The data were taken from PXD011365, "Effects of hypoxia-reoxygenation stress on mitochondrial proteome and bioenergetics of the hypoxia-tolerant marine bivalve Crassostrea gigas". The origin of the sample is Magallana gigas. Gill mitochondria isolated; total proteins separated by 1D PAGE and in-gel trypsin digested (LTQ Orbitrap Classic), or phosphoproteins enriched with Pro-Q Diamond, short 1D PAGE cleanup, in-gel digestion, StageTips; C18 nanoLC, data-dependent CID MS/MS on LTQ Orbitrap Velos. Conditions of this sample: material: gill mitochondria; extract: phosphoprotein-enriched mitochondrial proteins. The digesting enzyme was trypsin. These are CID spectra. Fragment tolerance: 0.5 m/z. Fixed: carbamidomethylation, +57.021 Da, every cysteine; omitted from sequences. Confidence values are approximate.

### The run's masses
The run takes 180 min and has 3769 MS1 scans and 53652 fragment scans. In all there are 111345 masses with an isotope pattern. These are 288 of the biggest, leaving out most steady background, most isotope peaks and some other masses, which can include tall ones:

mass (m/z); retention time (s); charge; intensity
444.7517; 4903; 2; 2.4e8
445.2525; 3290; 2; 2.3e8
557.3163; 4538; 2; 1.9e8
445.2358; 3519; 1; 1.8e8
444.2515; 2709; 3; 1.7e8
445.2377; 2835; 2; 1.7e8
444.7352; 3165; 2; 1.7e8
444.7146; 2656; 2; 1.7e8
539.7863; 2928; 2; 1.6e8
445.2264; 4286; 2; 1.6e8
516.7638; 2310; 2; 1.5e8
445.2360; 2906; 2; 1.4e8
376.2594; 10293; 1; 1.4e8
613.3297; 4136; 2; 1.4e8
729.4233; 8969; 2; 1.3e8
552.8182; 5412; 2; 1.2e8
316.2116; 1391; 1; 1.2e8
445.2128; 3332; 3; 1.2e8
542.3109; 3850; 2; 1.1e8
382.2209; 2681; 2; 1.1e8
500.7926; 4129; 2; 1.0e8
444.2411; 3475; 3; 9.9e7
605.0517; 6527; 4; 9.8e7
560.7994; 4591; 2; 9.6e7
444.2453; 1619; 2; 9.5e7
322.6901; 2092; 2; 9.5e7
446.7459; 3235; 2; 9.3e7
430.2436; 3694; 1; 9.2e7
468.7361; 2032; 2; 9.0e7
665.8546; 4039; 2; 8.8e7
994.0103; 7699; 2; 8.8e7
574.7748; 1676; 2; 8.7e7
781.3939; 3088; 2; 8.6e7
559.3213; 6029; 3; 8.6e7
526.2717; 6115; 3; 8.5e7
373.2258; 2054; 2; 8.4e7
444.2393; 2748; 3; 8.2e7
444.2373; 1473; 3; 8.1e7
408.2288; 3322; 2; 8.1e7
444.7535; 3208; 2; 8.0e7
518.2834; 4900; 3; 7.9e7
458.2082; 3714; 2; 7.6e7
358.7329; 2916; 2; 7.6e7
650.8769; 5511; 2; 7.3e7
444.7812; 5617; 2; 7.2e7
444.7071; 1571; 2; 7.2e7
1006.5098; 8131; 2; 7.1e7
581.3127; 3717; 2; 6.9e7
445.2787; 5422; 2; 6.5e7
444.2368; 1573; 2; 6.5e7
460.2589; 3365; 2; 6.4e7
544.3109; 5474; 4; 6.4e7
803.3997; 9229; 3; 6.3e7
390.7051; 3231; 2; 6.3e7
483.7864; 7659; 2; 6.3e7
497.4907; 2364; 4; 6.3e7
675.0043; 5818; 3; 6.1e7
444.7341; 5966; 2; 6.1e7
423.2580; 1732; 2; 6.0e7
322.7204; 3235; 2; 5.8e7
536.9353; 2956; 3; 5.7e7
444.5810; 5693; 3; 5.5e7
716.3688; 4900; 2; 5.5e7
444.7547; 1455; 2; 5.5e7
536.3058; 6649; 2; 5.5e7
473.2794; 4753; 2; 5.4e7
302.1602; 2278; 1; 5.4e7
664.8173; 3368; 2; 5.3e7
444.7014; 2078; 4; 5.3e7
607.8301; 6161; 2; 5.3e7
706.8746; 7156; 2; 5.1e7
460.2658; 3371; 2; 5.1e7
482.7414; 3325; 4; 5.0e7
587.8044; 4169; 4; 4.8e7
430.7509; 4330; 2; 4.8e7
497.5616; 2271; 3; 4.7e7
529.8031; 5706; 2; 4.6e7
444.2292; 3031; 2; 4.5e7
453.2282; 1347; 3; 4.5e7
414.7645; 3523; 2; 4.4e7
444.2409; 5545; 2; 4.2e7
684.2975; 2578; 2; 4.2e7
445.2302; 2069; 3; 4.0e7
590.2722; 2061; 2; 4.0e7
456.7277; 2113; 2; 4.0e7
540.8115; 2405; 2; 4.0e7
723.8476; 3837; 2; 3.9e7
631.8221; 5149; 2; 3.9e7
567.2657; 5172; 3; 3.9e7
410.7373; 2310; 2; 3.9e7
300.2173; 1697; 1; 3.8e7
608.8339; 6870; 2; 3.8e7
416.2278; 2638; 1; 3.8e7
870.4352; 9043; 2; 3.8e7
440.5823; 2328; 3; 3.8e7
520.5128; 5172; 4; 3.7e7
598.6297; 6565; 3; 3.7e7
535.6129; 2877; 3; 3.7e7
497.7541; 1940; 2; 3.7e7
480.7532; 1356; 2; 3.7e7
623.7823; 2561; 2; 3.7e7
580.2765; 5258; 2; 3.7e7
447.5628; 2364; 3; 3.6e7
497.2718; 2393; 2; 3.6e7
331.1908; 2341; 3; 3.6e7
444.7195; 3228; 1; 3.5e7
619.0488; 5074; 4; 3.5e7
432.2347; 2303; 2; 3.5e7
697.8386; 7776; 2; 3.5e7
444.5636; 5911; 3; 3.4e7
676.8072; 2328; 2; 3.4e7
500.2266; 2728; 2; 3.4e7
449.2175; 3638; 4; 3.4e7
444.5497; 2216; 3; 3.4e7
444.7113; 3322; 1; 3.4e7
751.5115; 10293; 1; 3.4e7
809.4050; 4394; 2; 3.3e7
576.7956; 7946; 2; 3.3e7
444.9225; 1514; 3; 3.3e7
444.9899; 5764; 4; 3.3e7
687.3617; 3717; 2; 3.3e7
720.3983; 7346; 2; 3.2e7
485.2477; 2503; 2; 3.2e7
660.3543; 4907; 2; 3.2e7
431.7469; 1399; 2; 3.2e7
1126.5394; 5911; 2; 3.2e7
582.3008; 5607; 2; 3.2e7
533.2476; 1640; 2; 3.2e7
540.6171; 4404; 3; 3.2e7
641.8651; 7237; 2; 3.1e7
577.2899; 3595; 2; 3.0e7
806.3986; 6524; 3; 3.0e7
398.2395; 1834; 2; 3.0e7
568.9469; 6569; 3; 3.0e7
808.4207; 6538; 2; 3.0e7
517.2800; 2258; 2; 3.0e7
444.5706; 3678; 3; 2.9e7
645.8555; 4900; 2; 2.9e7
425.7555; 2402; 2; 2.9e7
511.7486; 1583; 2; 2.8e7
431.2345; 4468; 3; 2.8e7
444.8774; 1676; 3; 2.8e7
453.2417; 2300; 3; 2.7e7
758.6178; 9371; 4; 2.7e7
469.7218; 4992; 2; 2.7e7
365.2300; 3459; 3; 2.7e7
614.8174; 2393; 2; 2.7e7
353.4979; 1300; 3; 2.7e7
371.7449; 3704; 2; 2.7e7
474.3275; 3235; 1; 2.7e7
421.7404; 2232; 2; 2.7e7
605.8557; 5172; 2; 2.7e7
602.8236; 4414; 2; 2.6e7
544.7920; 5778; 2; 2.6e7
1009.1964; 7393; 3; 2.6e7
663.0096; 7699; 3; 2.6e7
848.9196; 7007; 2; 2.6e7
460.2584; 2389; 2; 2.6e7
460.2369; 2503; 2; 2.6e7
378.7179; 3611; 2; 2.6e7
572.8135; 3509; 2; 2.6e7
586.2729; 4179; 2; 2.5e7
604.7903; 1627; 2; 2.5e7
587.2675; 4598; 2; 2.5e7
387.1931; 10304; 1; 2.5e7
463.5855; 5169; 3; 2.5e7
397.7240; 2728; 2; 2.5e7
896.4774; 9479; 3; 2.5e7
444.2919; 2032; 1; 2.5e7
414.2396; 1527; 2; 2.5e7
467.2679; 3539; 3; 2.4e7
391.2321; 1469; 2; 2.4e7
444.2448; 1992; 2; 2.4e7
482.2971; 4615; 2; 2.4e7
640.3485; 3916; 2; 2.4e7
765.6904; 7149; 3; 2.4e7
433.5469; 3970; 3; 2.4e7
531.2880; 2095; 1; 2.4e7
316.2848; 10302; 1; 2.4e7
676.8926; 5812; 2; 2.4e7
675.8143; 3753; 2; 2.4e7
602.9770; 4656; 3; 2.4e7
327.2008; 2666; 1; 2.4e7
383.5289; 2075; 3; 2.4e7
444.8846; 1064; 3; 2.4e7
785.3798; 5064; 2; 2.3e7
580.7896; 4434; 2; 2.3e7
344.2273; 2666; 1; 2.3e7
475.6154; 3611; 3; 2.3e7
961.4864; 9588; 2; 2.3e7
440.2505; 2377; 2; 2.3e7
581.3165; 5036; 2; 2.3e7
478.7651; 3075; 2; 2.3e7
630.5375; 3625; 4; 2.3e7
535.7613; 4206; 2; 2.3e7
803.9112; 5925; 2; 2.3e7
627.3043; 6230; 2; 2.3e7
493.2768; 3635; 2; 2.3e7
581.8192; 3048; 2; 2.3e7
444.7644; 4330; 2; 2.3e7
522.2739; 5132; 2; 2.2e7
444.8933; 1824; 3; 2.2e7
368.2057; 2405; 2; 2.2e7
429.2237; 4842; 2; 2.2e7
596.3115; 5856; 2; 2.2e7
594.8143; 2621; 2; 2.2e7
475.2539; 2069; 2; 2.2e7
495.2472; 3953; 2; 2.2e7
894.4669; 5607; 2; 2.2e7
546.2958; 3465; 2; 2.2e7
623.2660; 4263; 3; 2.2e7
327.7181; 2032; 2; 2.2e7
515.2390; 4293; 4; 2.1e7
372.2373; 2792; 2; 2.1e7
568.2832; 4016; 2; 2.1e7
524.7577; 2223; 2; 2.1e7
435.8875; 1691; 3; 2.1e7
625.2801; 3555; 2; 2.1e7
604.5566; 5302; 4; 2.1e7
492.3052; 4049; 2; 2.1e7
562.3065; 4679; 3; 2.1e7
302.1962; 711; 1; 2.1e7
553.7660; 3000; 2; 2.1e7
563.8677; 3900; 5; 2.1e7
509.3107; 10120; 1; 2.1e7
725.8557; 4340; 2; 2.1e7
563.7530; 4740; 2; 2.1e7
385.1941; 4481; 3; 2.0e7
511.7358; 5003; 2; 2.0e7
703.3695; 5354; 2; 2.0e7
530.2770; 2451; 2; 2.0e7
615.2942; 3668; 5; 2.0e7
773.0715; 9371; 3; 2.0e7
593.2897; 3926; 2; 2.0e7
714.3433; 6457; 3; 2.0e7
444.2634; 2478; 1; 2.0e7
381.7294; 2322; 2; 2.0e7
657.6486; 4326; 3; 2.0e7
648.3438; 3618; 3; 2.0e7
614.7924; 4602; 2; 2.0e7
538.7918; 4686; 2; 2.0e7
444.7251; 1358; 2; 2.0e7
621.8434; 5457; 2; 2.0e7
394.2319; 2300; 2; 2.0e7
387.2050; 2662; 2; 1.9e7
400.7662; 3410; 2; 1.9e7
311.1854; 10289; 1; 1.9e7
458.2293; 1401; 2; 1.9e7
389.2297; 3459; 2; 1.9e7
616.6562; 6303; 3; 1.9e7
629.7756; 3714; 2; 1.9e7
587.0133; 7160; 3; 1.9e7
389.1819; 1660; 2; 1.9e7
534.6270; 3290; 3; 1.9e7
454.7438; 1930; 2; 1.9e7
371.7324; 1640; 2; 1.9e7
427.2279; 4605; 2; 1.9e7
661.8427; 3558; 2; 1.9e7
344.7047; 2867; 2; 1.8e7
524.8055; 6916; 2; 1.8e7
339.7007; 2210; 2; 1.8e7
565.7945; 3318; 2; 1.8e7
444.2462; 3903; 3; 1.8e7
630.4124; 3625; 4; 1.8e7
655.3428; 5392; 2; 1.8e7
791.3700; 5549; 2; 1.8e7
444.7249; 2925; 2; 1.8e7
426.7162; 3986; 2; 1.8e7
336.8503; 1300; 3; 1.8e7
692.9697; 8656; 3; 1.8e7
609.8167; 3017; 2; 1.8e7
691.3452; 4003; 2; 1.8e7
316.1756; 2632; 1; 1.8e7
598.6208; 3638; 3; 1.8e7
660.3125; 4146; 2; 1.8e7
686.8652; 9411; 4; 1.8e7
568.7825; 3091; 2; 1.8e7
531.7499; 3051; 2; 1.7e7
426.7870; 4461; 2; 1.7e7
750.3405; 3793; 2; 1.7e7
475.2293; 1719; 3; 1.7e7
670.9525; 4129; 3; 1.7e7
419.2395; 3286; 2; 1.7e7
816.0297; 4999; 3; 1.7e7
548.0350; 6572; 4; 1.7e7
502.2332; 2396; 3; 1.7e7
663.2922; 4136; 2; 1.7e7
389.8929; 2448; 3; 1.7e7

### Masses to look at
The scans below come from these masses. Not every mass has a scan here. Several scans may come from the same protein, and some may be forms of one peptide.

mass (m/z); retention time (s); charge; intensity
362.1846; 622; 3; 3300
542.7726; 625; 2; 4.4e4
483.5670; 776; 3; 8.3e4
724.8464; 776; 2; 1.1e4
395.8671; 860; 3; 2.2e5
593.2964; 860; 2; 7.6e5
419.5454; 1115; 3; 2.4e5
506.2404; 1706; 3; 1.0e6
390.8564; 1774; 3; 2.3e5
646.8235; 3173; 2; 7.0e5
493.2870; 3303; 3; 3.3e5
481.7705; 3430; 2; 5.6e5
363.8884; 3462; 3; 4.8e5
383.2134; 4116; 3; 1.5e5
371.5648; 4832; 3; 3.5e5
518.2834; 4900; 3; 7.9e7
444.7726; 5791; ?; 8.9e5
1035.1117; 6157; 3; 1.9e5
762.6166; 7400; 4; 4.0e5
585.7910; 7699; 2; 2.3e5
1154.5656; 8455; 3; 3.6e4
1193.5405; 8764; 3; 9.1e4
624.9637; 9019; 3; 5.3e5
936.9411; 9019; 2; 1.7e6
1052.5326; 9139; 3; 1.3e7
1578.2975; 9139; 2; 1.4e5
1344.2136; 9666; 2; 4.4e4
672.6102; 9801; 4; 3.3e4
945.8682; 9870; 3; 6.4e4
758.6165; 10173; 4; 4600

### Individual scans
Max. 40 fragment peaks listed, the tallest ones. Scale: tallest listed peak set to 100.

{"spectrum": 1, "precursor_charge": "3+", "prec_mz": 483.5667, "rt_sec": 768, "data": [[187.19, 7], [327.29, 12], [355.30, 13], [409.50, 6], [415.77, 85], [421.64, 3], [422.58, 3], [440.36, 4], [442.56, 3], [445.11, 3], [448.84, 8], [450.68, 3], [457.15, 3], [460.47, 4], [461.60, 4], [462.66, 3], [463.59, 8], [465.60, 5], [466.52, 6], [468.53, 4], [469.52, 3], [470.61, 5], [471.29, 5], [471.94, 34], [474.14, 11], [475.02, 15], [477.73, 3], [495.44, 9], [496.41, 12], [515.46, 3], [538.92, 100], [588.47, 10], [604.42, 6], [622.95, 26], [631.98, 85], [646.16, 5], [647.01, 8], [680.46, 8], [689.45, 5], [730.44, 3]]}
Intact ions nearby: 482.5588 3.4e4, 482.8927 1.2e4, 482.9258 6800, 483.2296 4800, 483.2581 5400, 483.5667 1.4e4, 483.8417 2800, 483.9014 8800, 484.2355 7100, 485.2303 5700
Peak assignments:
ion	m/z
y7(2+)	409.50
y9(2+) +GD	495.44
y10(2+) +S	538.92
y11(2+) +V	588.47
y12(2+) +S	631.98
b2 +AD	187.19
y12-H2O(2+)	622.95
b4-H2O	355.30
Top hit: ADSVSGDGVQEKEK
P(correct): 0.99

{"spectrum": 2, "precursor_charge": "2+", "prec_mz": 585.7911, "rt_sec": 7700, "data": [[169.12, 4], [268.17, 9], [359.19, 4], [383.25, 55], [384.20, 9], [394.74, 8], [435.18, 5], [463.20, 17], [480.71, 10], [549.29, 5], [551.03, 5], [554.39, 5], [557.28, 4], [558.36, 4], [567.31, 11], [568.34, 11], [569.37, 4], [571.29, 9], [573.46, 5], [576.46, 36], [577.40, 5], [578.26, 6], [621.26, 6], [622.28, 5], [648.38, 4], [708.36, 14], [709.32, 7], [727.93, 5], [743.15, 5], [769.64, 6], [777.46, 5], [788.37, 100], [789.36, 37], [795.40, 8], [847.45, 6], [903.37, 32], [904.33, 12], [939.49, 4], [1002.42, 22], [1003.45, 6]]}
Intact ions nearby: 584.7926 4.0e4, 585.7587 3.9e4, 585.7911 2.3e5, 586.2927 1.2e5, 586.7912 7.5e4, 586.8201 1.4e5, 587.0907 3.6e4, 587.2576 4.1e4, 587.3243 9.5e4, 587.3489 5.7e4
Peak assignments:
ion	m/z
y4	463.20
y5 +D	578.26
y7 +PL	788.37
y7(2+)	394.74
y8 +D	903.37
y9 +V	1002.42
b2 +PA	169.12
b3 +V	268.17
b4 +D	383.25
b7 +PLD	708.36
b8 +S	795.40
y3-NH3	359.19
b8-H2O	777.46
prec-H2O(2+)	576.46
b4+i	384.20
b7+i	709.32
y7+i	789.36
y8+i	904.33
y9+i	1003.45
Top hit: PAVDPLDSNSR
P(correct): 0.99

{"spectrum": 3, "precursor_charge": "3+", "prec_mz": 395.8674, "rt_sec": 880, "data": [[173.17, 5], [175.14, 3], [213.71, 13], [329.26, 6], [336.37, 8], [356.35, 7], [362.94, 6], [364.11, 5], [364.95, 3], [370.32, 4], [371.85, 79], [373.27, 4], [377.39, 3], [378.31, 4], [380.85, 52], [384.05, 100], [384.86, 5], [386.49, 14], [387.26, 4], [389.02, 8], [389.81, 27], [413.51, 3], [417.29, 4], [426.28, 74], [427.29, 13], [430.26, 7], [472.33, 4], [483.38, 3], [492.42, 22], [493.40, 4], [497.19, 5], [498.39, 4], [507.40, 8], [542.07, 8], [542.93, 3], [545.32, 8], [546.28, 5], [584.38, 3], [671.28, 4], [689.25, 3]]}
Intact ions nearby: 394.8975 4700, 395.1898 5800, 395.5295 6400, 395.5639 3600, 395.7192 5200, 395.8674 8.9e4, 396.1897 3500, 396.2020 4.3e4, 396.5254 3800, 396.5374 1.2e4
Peak assignments:
ion	m/z
y1 +R	175.14
y3 +PG	329.26
y4 +P	426.28
y4(2+)	213.71
y8(2+)	371.85
y11(2+) +EAA	507.40
b2 +TA	173.17
b4 +EA	373.27
b8	689.25
b9(2+) +A	380.85
prec-H2O(3+)	389.81
y4+i	427.29
Top hit: TAEAAASSAPPGR
P(correct): 0.99

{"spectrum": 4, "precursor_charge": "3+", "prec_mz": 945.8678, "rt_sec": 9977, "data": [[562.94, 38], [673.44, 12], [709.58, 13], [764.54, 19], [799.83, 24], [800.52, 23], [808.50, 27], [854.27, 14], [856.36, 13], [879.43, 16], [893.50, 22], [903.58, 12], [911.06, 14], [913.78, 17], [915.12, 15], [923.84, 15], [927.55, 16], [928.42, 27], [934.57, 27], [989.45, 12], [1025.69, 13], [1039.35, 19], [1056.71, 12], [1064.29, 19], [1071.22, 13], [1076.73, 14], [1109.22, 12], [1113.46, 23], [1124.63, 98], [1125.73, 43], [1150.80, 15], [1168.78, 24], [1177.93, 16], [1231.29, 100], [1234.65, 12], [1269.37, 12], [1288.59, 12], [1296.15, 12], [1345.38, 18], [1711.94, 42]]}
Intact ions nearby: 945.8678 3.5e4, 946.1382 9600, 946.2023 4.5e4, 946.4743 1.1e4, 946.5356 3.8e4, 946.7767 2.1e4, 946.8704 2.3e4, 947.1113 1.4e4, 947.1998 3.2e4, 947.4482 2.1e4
Peak assignments:
ion	m/z
y6	673.44
y10	1124.63
y10(2+)	562.94
y19(2+)	1064.29
y20(2+) +V	1113.46
y22(2+) +GA	1177.93
y23(2+) +I	1234.65
b8	709.58
b9 +V	808.50
b12 +DVQ	1150.80
b15(2+) +FDD	764.54
b16(2+) +A	799.83
b17 +L	1711.94
b17(2+)	856.36
b20(2+) +PQI	1025.69
b24(2+)	1231.29
b25(2+) +E	1296.15
b26(2+) +V	1345.38
y22-H2O(2+)	1168.78
y10+i	1125.73
Top hit: VVAVIGAVVDVQFDDALPQILNALEVK
P(correct): 0.90

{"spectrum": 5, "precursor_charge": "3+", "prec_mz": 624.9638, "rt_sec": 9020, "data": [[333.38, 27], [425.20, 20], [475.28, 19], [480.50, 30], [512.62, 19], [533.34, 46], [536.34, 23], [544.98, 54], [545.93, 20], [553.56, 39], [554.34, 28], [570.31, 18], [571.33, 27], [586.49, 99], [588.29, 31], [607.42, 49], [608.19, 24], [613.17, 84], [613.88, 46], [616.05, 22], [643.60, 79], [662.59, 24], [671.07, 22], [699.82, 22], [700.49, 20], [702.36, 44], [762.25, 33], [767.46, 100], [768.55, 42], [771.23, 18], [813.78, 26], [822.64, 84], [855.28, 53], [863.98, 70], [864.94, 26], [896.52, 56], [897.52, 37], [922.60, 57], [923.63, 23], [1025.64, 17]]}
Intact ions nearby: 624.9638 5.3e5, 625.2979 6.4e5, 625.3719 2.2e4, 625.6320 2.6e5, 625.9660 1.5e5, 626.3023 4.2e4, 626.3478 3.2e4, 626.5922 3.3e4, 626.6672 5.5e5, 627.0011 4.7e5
Peak assignments:
ion	m/z
y2 +WK	333.38
y4 +SL	533.34
y6 +FS	767.46
y7 +E	896.52
y8(2+) +Q	512.62
y9(2+) +F	586.49
y10(2+) +N	643.60
y11(2+) +I	699.82
y14(2+) +SGT	822.64
b5	475.28
b6 +I	588.29
b7 +N	702.36
b8(2+) +F	425.20
b12(2+)	671.07
b14(2+) +SL	771.23
b15(2+) +W	863.98
b6-H2O	570.31
b6-NH3	571.33
b9-H2O(2+)	480.50
b10-H2O(2+)	544.98
y6+i	768.55
y7+i	897.52
Top hit: DNSGTINFQEFSSLWK
P(correct): 0.99

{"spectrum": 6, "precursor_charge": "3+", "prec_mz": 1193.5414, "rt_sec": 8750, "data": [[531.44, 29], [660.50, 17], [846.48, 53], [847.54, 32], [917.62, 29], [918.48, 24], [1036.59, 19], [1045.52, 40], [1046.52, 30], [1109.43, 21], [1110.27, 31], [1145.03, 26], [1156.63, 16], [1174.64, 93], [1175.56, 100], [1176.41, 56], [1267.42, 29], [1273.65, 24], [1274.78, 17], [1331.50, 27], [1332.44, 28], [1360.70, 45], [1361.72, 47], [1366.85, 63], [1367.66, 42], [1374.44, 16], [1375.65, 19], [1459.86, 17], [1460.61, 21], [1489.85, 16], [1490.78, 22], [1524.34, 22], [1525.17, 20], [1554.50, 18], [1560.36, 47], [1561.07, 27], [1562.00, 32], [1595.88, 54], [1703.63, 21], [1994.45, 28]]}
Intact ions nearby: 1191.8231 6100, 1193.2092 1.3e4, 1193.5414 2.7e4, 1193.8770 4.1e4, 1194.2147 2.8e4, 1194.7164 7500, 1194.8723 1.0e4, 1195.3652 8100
Peak assignments:
ion	m/z
y5	531.44
y6 +E	660.50
y7 +W	846.48
y8 +A	917.62
y9 +Q	1045.52
y10 +E	1174.64
y11 +V	1273.65
y12 +S	1360.70
y13 +E	1489.85
y14 +A	1561.07
b13	1374.44
b20(2+)	1109.43
b23(2+) +SVE	1267.42
b25(2+) +QA	1366.85
b26(2+) +W	1459.86
b27(2+) +E	1524.34
y10-H2O	1156.63
b24(2+) or y23(2+)	1331.50
y7+i	847.54
y9+i	1046.52
y12+i	1361.72
y14+i	1562.00
Top hit: AVSVDDDVDNSEKEEQQEAESVEQAWEAATLR picked at isotope +1
P(correct): 0.50
Runners-up: AVSVDDDVDN[Deamidated]SEKEEQQEAESVEQAWEAATLR, 0.20; AVSVDDDVDNSEKEEQ[Deamidated]QEAESVEQAWEAATLR, 0.05; AVSVDDDVDNSEKEEQQ[Deamidated]EAESVEQAWEAATLR, 0.05; another sequence or form, 0.20

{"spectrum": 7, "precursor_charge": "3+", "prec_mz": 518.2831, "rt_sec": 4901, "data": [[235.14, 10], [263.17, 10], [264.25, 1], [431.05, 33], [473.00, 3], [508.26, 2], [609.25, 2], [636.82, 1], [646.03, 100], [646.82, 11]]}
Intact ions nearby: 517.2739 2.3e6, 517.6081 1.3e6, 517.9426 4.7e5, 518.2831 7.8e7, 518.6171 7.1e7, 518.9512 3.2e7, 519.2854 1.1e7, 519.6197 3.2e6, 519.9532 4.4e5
Peak assignments:
ion	m/z
y4	508.26
y5 +T	609.25
y11(2+)	646.03
y11(3+)	431.05
b2 +YV	263.17
b8(2+)	473.00
a2	235.14
Top hit: YVPLKETITGFER
P(correct): 0.90

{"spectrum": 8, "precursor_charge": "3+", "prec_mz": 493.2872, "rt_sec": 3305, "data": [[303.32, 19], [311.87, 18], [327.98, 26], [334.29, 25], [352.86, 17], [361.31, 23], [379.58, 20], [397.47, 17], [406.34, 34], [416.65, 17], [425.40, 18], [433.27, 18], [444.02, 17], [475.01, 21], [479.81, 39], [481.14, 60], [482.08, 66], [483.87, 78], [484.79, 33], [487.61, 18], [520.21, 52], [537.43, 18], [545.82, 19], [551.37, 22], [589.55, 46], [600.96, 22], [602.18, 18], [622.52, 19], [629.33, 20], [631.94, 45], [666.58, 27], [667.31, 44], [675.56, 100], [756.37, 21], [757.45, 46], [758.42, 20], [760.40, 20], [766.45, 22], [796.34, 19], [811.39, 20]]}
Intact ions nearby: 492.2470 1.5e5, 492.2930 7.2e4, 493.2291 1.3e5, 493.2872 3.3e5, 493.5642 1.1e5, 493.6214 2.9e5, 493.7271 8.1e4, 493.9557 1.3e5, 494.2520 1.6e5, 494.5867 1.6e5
Peak assignments:
ion	m/z
y5	629.33
y6 +Q	757.45
y6(2+)	379.58
y10(2+)	589.55
y12(2+) +GD	675.56
b5	551.37
b6 +A	622.52
b6(2+)	311.87
b7(2+) +V	361.31
b8(2+) +Q	425.40
b10(2+) +QI	545.82
b12(2+) or y12-H2O(2+)	666.58
prec-H2O(3+)	487.61
y6+i	758.42
Top hit: KGDLHAVQQILQK
P(correct): 0.99

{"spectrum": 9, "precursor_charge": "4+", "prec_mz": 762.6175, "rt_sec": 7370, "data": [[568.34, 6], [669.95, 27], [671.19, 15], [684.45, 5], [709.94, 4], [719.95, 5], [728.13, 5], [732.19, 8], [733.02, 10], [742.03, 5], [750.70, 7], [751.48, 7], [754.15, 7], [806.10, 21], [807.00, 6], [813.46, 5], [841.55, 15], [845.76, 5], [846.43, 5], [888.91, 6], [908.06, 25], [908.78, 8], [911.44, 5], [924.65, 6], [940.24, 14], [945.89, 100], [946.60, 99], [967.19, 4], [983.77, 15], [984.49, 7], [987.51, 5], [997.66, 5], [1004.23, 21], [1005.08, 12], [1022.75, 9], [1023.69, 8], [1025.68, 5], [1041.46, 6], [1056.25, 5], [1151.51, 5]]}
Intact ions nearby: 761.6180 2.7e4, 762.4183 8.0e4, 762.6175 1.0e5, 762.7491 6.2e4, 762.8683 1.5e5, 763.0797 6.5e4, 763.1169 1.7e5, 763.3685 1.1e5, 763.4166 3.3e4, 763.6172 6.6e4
Peak assignments:
ion	m/z
y13(2+)	806.10
y14(2+) +A	841.55
y17(2+) +PEV	1004.23
y17(3+)	669.95
y23(3+)	908.06
y24(3+) +N	945.89
y25(3+) +L	983.77
b9	1041.46
y16-H2O(2+)	946.60
b8-NH3	911.44
Top hit: VLNGEYDHIPEVAFYM[Oxidation]VGHIEEVDQK
P(correct): 0.90

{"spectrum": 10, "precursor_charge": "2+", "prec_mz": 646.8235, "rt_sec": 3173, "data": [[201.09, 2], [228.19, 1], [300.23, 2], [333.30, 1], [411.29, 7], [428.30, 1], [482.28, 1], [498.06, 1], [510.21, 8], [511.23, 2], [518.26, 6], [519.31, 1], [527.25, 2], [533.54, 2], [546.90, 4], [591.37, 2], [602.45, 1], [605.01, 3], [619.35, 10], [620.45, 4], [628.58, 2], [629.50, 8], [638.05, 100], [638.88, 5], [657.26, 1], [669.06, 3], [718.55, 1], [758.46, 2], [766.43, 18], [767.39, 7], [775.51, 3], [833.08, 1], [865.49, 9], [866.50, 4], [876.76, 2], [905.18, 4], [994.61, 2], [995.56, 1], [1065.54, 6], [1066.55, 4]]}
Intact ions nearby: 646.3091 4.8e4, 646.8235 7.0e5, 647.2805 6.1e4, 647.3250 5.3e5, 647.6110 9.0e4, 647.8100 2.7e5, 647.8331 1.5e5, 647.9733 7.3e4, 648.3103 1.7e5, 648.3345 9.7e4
Peak assignments:
ion	m/z
y5	518.26
y6 +T	619.35
y7 +F	766.43
y8 +V	865.49
y10 +AE	1065.54
y10(2+)	533.54
b2 +QV	228.19
b4 +AE	428.30
b7 +VFT	775.51
b4-NH3	411.29
b5-NH3	510.21
b7-NH3	758.46
prec-H2O(2+)	638.05
b5-NH3+i	511.23
y5+i	519.31
y6+i	620.45
y7+i	767.39
y8+i	866.50
y10+i	1066.55
Top hit: QVAEVFTGQEGK
P(correct): 0.90

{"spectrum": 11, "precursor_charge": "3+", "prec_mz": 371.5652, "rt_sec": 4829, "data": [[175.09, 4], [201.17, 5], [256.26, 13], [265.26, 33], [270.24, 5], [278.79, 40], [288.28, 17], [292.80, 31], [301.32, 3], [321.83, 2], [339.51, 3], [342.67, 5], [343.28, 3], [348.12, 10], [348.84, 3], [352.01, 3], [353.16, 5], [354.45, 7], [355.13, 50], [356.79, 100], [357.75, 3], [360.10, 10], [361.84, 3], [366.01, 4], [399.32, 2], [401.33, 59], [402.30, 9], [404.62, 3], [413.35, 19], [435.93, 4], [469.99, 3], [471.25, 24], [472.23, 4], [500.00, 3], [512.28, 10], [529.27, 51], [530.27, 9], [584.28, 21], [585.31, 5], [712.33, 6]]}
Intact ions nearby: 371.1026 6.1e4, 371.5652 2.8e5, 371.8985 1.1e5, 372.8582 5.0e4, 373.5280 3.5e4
Peak assignments:
ion	m/z
y1 +R	175.09
y2 +L	288.28
y3 +I	401.33
y3(2+)	201.17
y4 +Q	529.27
y4(2+)	265.26
y5(2+) +L	321.83
y7(2+) +DL	435.93
y8(2+) +K	500.00
b4	471.25
b5 +L	584.28
b5(2+)	292.80
b6 +Q	712.33
b6(2+)	356.79
b7(2+) +I	413.35
b8(2+) +L	469.99
y2-H2O	270.24
y4-NH3	512.28
b6-NH3(2+) or b6-H2O(2+)	348.12
y3+i	402.30
b4+i	472.23
y4+i	530.27
b5+i	585.31
Top hit: NKDLLQILR
P(correct): 0.99

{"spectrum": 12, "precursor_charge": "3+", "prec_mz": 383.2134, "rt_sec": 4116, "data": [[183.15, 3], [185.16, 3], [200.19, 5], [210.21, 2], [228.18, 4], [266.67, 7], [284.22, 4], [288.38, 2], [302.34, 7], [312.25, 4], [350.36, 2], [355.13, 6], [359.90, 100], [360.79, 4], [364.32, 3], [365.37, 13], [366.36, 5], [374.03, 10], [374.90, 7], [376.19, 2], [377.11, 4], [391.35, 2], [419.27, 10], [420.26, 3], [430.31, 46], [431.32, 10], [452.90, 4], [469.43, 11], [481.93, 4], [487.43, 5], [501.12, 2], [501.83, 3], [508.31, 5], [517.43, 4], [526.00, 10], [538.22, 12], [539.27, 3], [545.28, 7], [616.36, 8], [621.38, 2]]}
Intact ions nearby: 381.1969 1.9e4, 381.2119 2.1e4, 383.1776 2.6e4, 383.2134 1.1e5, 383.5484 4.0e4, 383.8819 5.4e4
Peak assignments:
ion	m/z
y3 +PWK	430.31
y4 +D	545.28
y5 +A	616.36
y6(2+) +L	365.37
y8(2+) +AH	469.43
y9(2+) +L	526.00
b4	419.27
b7(2+) +LAD	359.90
a2	183.15
b4+i	420.26
y3+i	431.32
Top hit: PLAHLADPWK
P(correct): 0.99

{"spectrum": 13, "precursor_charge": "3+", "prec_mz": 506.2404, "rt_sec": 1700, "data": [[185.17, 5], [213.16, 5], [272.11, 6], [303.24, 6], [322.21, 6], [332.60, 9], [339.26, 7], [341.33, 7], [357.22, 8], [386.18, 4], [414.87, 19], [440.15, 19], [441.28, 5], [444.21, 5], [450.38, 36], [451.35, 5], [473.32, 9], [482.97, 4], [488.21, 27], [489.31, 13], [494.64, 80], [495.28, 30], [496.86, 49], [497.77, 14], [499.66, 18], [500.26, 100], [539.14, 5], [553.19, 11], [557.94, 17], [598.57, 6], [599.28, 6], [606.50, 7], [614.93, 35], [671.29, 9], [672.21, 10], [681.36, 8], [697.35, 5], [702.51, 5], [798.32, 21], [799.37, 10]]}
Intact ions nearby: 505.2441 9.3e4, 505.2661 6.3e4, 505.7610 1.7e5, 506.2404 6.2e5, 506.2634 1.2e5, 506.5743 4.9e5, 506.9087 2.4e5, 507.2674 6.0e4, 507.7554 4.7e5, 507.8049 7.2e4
Peak assignments:
ion	m/z
y2 +QR	303.24
y3 +H	440.15
y4 +I	553.19
y5 +Q	681.36
y5(2+)	341.33
y6(2+) +F	414.87
y7(2+) +A	450.38
y9(2+) +SQ	557.94
y10(2+) +N	614.93
b9(2+)	539.14
b2-NH3	272.11
b3-NH3	386.18
b11(2+) or b6-NH3	672.21
prec-H2O(3+)	500.26
y3+i	441.28
Top hit: QCNSQAFQIHQR
P(correct): 0.99

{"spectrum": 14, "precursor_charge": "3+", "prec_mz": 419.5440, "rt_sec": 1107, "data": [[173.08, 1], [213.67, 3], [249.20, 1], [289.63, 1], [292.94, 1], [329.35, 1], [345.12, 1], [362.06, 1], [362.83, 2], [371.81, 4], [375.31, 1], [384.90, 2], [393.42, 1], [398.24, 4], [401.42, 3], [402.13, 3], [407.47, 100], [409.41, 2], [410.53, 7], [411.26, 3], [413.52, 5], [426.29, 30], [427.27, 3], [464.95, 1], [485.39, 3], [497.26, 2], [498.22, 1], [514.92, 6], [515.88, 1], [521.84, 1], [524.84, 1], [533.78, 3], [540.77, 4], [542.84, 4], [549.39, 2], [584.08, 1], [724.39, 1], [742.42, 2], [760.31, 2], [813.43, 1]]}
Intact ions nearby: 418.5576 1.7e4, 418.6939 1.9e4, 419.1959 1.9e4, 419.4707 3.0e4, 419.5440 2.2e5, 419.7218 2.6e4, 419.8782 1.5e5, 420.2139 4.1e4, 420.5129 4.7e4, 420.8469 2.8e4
Compared with scan 3, this peptide measures about 71.03 Da heavier. Shared peaks include that scan's y4. Shifted by that mass, divided by the ion's charge: scan 3's y8(2+) to 407.47 (y9(2+) here), y11(2+) to 542.84 (y12(2+) here).
Peak assignments:
ion	m/z
y4	426.29
y8	742.42
y9(2+) +A	407.47
y12(2+) +AEA	542.84
y9-H2O(2+)	398.24
y4+i	427.27
Top hit: ATAEAAASSAPPGR
P(correct): 0.99

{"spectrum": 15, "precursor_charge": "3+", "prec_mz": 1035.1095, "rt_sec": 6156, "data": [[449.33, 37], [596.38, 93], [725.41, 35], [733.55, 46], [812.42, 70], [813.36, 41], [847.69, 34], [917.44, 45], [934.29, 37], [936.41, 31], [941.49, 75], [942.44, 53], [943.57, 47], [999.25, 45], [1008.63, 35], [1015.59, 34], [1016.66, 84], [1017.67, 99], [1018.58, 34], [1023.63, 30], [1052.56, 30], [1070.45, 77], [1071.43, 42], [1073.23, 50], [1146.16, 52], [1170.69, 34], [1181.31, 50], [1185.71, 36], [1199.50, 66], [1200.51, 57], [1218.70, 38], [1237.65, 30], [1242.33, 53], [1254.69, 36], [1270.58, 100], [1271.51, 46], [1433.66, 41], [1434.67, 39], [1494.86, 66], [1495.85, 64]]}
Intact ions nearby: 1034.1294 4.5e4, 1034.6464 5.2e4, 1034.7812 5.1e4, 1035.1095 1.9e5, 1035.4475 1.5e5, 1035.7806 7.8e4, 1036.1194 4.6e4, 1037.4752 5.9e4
Peak assignments:
ion	m/z
y3 +CNR	449.33
y4 +F	596.38
y5 +E	725.41
y6 +S	812.42
y7 +E	941.49
y8 +E	1070.45
y9 +E	1199.50
y10 +A	1270.58
y11 +Y	1433.66
y19(2+)	1185.71
y20(2+) +L	1242.33
y24(2+)	1494.86
b6	733.55
b11	1218.70
b19(2+)	1146.16
b9-H2O	1015.59
y6+i	813.36
y7+i	942.44
y8+i	1071.43
y9+i	1200.51
y10+i	1271.51
y11+i	1434.67
Top hit: NKYDVLNSVGQQCYYAEEESEFCNR picked at isotope +1
P(correct): 0.40
Runners-up: NKYDVLNSVGQQ[Deamidated]CYYAEEESEFCNR, 0.25; NKYDVLNSVGQ[Deamidated]QCYYAEEESEFCNR, 0.15; another sequence or form, 0.20

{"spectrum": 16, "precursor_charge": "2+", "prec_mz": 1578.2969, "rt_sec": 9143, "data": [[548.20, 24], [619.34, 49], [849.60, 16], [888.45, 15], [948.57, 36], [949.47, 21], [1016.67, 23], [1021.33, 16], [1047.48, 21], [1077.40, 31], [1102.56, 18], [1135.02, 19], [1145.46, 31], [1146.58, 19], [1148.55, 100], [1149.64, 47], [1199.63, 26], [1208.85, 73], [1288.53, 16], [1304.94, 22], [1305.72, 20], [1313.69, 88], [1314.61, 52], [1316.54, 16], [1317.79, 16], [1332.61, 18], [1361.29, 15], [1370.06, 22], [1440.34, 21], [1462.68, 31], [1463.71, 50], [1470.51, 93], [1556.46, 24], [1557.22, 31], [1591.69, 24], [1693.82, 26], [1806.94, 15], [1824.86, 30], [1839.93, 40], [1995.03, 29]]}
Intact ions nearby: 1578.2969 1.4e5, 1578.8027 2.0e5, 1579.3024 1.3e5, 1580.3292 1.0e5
Peak assignments:
ion	m/z
y8	888.45
y9 +Q	1016.67
y10 +E	1145.46
y13 +MSV	1462.68
y14 +E	1591.69
y16 +FT	1839.93
y22(2+)	1208.85
y24(2+) +PI	1313.69
y27(2+) +TVL	1470.51
b9	948.57
b10 +E	1077.40
b11 +A	1148.55
b13 +PA	1316.54
b14 +F	1463.71
b16 +TE	1693.82
b17 +M	1824.86
b17-H2O	1806.94
a8	849.60
a13	1288.53
y25(2+) or b25(2+)	1370.06
b9+i	949.47
y10+i	1146.58
b11+i	1149.64
Top hit: TDTVLPIHAEAPAFTEMSVEQEVLETGIK
P(correct): 0.99

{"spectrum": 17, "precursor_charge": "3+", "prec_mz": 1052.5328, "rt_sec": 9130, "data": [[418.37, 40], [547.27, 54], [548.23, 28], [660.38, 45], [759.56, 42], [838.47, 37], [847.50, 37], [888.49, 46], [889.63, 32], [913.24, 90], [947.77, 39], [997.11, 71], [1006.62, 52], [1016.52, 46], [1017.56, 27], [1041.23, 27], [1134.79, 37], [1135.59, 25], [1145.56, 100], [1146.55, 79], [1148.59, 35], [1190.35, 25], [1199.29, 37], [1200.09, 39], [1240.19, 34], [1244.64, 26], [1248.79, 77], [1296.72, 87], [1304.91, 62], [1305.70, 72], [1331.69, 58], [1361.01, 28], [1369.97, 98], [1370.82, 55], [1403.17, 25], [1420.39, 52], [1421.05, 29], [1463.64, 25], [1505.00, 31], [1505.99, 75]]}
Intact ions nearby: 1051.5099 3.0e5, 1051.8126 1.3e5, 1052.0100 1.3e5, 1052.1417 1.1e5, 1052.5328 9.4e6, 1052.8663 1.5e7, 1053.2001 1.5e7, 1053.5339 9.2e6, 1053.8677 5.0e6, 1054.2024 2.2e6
The same neutral mass as scan 16, at another charge and at about the same time. Recurring here: that scan's b11, b14, y8, y9 and y10.
Peak assignments:
ion	m/z
y4	418.37
y5 +E	547.27
y6 +L	660.38
y7 +V	759.56
y8 +E	888.49
y9 +Q	1016.52
y10 +E	1145.56
y11 +V	1244.64
y12 +S	1331.69
b11	1148.59
b14 +PAF	1463.64
b17(2+) +TEM	913.24
b21(2+)	1134.79
b22(2+) +E	1199.29
b23(2+) +V	1248.79
b26(2+) +LET	1420.39
b19-H2O(2+)	997.11
b22-H2O(2+) or b22-NH3(2+)	1190.35
b25(2+) or y25(2+)	1369.97
y8+i	889.63
y9+i	1017.56
y10+i	1146.55
Top hit: TDTVLPIHAEAPAFTEMSVEQEVLETGIK
P(correct): 0.99

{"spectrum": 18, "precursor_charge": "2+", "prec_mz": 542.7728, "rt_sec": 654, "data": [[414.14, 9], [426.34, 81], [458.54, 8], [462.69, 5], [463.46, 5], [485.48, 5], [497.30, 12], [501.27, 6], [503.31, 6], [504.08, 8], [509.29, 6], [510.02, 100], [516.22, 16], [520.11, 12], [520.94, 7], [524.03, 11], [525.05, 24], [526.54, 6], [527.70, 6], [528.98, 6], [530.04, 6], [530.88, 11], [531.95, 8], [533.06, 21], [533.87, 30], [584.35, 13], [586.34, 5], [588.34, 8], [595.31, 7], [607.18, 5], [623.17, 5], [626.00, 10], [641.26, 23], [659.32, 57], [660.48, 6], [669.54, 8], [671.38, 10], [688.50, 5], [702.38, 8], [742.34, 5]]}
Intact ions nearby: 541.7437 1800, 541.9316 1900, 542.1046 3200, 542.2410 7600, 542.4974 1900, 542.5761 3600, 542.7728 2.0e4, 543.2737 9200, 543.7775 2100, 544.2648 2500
Peak assignments:
ion	m/z
y4	426.34
y5 +A	497.30
y6 +S	584.35
y7 +S	671.38
y8 +A	742.34
b5	414.14
b6 +S	501.27
b7 +S	588.34
b8 +A	659.32
b8-H2O	641.26
prec-H2O(2+)	533.87
b8+i	660.48
Top hit: AEAAASSAPPGR
P(correct): 0.90

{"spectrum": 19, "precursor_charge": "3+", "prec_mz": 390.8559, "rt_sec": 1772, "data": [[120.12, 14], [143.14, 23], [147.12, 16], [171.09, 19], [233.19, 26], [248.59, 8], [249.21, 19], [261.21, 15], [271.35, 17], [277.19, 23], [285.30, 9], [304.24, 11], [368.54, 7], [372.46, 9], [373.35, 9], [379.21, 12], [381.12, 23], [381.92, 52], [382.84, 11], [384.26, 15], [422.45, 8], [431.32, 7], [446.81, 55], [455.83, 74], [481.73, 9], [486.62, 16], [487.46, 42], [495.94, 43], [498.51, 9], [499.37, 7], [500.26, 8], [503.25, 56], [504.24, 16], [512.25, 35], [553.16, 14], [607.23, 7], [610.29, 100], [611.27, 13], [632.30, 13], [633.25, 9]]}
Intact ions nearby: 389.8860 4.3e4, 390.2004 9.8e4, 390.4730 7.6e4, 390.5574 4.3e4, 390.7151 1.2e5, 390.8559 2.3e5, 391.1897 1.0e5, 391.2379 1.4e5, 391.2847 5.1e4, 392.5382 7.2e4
Peak assignments: no ion series assigned
Top hit: none found

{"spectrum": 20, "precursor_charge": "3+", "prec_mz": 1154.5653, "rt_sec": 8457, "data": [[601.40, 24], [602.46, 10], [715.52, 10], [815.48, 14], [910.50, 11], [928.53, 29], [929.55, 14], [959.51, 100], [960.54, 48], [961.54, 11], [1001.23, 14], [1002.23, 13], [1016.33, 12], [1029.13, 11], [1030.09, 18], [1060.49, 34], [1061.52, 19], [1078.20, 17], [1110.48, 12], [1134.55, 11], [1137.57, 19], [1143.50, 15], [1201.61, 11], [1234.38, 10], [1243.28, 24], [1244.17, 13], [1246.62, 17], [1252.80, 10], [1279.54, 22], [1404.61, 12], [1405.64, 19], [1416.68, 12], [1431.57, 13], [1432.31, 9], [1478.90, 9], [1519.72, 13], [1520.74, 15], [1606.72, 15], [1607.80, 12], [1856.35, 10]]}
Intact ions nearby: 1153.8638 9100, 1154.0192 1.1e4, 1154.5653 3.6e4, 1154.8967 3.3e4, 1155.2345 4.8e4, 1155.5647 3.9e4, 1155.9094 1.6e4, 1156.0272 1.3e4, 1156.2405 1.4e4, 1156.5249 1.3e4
Peak assignments:
ion	m/z
y5	601.40
y6 +N	715.52
y8 +PF	959.51
y9 +T	1060.49
y10 +W	1246.62
y12 +GT	1404.61
y13 +N[Deamidated]	1519.72
y14 +S	1606.72
b8	815.48
b23(2+)	1201.61
b9-H2O	910.50
b24-H2O(2+)	1243.28
b9 or b18(2+)	928.53
b27(2+) or y27(2+)	1431.57
y5+i	602.46
y8+i	960.54
y9+i	1061.52
y13+i	1520.74
y14+i	1607.80
Top hit: IDKDQSGAISASELQQALSN[Deamidated]GTWTPFNPETVR
P(correct): 0.80
Runners-up: another sequence or form, 0.20

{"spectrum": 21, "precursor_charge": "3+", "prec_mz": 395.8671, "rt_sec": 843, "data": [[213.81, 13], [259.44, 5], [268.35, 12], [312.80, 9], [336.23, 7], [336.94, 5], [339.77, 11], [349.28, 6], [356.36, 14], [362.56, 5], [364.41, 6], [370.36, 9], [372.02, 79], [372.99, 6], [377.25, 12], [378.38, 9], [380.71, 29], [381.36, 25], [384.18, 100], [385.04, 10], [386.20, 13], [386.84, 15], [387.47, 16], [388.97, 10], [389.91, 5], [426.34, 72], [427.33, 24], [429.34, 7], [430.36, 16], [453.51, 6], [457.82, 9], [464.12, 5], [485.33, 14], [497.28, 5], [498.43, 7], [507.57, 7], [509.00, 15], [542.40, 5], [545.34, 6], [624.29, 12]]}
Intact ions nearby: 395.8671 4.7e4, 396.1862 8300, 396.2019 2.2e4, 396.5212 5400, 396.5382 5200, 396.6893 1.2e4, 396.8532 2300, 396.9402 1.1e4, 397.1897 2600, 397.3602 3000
Same precursor as scan 3. The peaks in common include that scan's b9(2+), y4 and y8(2+).
Peak assignments:
ion	m/z
y4	426.34
y8(2+)	372.02
b9(2+)	380.71
b10(2+) +P	429.34
y4+i	427.33
Top hit: TAEAAASSAPPGR
P(correct): 0.99

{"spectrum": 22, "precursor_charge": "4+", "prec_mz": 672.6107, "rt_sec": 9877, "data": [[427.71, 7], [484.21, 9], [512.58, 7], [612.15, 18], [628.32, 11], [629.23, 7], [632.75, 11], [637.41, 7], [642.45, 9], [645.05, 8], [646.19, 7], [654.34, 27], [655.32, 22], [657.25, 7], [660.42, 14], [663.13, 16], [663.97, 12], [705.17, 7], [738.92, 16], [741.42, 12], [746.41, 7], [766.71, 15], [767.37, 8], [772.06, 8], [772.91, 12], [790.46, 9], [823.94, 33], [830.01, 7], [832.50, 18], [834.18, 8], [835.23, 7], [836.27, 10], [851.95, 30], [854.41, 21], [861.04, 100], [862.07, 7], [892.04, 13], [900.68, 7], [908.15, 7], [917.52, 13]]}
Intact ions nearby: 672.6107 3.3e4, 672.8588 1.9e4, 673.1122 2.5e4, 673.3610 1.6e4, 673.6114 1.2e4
Peak assignments:
ion	m/z
y11(2+)	645.05
y14(2+) +MDE	832.50
y15(2+) +G	861.04
y16(2+) +L	917.52
y16(3+)	612.15
b7	741.42
b8 +I	854.41
y15-H2O(2+)	851.95
Top hit: SLQDIIAILGMDELSEEDKLTVVR
P(correct): 0.90

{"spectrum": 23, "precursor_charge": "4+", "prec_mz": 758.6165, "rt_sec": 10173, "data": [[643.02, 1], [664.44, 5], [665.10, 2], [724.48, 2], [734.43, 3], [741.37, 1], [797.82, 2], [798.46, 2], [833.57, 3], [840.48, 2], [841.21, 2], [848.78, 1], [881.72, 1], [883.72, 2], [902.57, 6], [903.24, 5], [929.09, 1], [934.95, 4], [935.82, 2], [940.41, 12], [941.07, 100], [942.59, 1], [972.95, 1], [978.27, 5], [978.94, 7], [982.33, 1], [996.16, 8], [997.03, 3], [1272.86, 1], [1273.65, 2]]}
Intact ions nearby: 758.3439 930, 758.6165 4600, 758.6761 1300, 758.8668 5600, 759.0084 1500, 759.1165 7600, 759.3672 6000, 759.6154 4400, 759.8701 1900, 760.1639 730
Against scan 9, this peptide measures about 16.00 Da lighter. Shifted by that mass, divided by the ion's charge: that scan's y14(2+) to 833.57, y17(2+) to 996.16, y17(3+) to 664.44, y23(3+) to 902.57, y25(3+) to 978.27.
Peak assignments:
ion	m/z
y14(2+)	833.57
y17(2+) +PEV	996.16
y17(3+)	664.44
y23(3+)	902.57
y25(3+) +LN	978.27
b16(2+) or y24(3+)	940.41
Top hit: VLNGEYDHIPEVAFYMVGHIEEVDQK
P(correct): 0.99

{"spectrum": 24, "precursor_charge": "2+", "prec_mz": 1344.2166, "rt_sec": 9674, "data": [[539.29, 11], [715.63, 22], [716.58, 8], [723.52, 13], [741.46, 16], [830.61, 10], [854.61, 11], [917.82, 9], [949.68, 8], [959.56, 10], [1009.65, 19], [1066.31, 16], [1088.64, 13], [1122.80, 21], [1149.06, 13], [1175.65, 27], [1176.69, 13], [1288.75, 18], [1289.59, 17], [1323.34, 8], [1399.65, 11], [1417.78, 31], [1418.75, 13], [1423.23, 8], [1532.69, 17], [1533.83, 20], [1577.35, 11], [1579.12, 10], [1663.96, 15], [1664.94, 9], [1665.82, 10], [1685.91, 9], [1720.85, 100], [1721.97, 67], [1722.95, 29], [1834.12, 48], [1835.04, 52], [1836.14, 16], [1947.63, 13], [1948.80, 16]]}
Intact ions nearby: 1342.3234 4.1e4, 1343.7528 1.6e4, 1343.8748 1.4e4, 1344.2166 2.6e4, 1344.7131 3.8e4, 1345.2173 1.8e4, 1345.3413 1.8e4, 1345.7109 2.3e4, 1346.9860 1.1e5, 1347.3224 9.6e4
The same neutral mass as scan 22, at another charge, but 3 min earlier. Shared peaks include that scan's b7, b8 and y16(2+).
Peak assignments:
ion	m/z
y6	715.63
y7 +D	830.61
y8 +E	959.56
y9 +E	1088.64
y10 +S	1175.65
y11 +L	1288.75
y12 +E	1417.78
y13 +D	1532.69
y14 +M	1663.96
y15 +G	1720.85
y16 +L	1834.12
y16(2+)	917.82
y18(2+) +AI	1009.65
y19(2+) +I	1066.31
y20(2+) +I	1122.80
b7	741.46
b8 +I	854.61
b13	1399.65
b5-H2O	539.29
b7-H2O	723.52
b9-H2O	949.68
y6+i	716.58
y10+i	1176.69
y11+i	1289.59
y12+i	1418.75
y14+i	1664.94
y15+i	1721.97
y16+i	1835.04
Top hit: SLQDIIAILGMDELSEEDKLTVVR
P(correct): 0.99

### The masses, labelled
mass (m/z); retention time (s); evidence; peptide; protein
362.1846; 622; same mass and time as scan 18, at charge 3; AEAAASSAPPGR; ATP synthase subunit beta (A0A8W8M9U1)
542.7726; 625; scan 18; AEAAASSAPPGR; ATP synthase subunit beta (A0A8W8M9U1)
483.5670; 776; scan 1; ADSVSGDGVQEKEK; RING-type E3 ubiquitin transferase (A0A8W8KD57)
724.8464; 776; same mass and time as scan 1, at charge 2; ADSVSGDGVQEKEK; RING-type E3 ubiquitin transferase (A0A8W8KD57)
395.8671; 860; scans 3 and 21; TAEAAASSAPPGR; ATP synthase subunit beta (A0A8W8M9U1)
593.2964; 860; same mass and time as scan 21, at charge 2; TAEAAASSAPPGR; ATP synthase subunit beta (A0A8W8M9U1)
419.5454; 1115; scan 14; ATAEAAASSAPPGR; ATP synthase subunit beta (A0A8W8M9U1)
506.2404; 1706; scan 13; QCNSQAFQIHQR; Carbohydrate kinase domain-containing protein (K1RM86)
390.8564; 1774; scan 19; unknown; -
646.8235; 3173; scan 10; QVAEVFTGQEGK; ATP synthase subunit beta (A0A8W8M9U1)
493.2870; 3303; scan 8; KGDLHAVQQILQK; RING-type E3 ubiquitin transferase (A0A8W8KD57)
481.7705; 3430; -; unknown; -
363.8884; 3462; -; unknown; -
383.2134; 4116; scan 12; PLAHLADPWK; Ribosomal protein S6 kinase (A0A8W8J9Q4)
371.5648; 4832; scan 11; NKDLLQILR; RING-type E3 ubiquitin transferase (A0A8W8KD57)
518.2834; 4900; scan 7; YVPLKETITGFER; ATP synthase subunit beta (A0A8W8M9U1)
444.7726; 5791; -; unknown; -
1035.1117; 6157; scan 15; NKYDVLNSVGQQCYYAEEESEFCNR picked at isotope +1 (only a guess); Phospholipid scramblase (K1PNC5), if the peptide is right
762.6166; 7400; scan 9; VLNGEYDHIPEVAFYM[Oxidation]VGHIEEVDQK; ATP synthase subunit beta (A0A8W8M9U1)
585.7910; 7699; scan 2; PAVDPLDSNSR; ATP synthase subunit beta (A0A8W8M9U1)
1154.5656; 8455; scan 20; IDKDQSGAISASELQQALSN[Deamidated]GTWTPFNPETVR (uncertain); Programmed cell death protein 6 (A0A8W8MVC2), if the peptide is right
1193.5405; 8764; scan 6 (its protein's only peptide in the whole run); AVSVDDDVDNSEKEEQQEAESVEQAWEAATLR picked at isotope +1 (modification uncertain); WD repeat-containing protein 37 (A0A8W8NCQ2) (rests on one peptide)
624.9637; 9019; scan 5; DNSGTINFQEFSSLWK; Programmed cell death protein 6 (A0A8W8MVC2)
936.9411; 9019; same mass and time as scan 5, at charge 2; DNSGTINFQEFSSLWK; Programmed cell death protein 6 (A0A8W8MVC2)
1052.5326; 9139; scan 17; TDTVLPIHAEAPAFTEMSVEQEVLETGIK; ATP synthase subunit beta (A0A8W8M9U1)
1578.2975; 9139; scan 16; TDTVLPIHAEAPAFTEMSVEQEVLETGIK; ATP synthase subunit beta (A0A8W8M9U1)
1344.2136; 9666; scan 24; SLQDIIAILGMDELSEEDKLTVVR; ATP synthase subunit beta (A0A8W8M9U1)
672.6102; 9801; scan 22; SLQDIIAILGMDELSEEDKLTVVR; ATP synthase subunit beta (A0A8W8M9U1)
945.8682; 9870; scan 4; VVAVIGAVVDVQFDDALPQILNALEVK; ATP synthase subunit beta (A0A8W8M9U1)
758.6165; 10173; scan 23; VLNGEYDHIPEVAFYMVGHIEEVDQK; ATP synthase subunit beta (A0A8W8M9U1)

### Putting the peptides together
- Scans 1, 8 and 11: 3 peptides of RING-type E3 ubiquitin transferase (A0A8W8KD57, Magallana gigas). These scans cover residues 972-980, 1036-1048 and 1151-1164 of its 1263 residues.
- Scans 2, 3, 4, 7, 9, 10, 14, 16, 17, 18, 21, 22, 23 and 24: 10 peptides of ATP synthase subunit beta (A0A8W8M9U1, Magallana gigas). These scans cover residues 47-87, 158-186, 394-404, 431-454 and 467-517 of its 526 residues.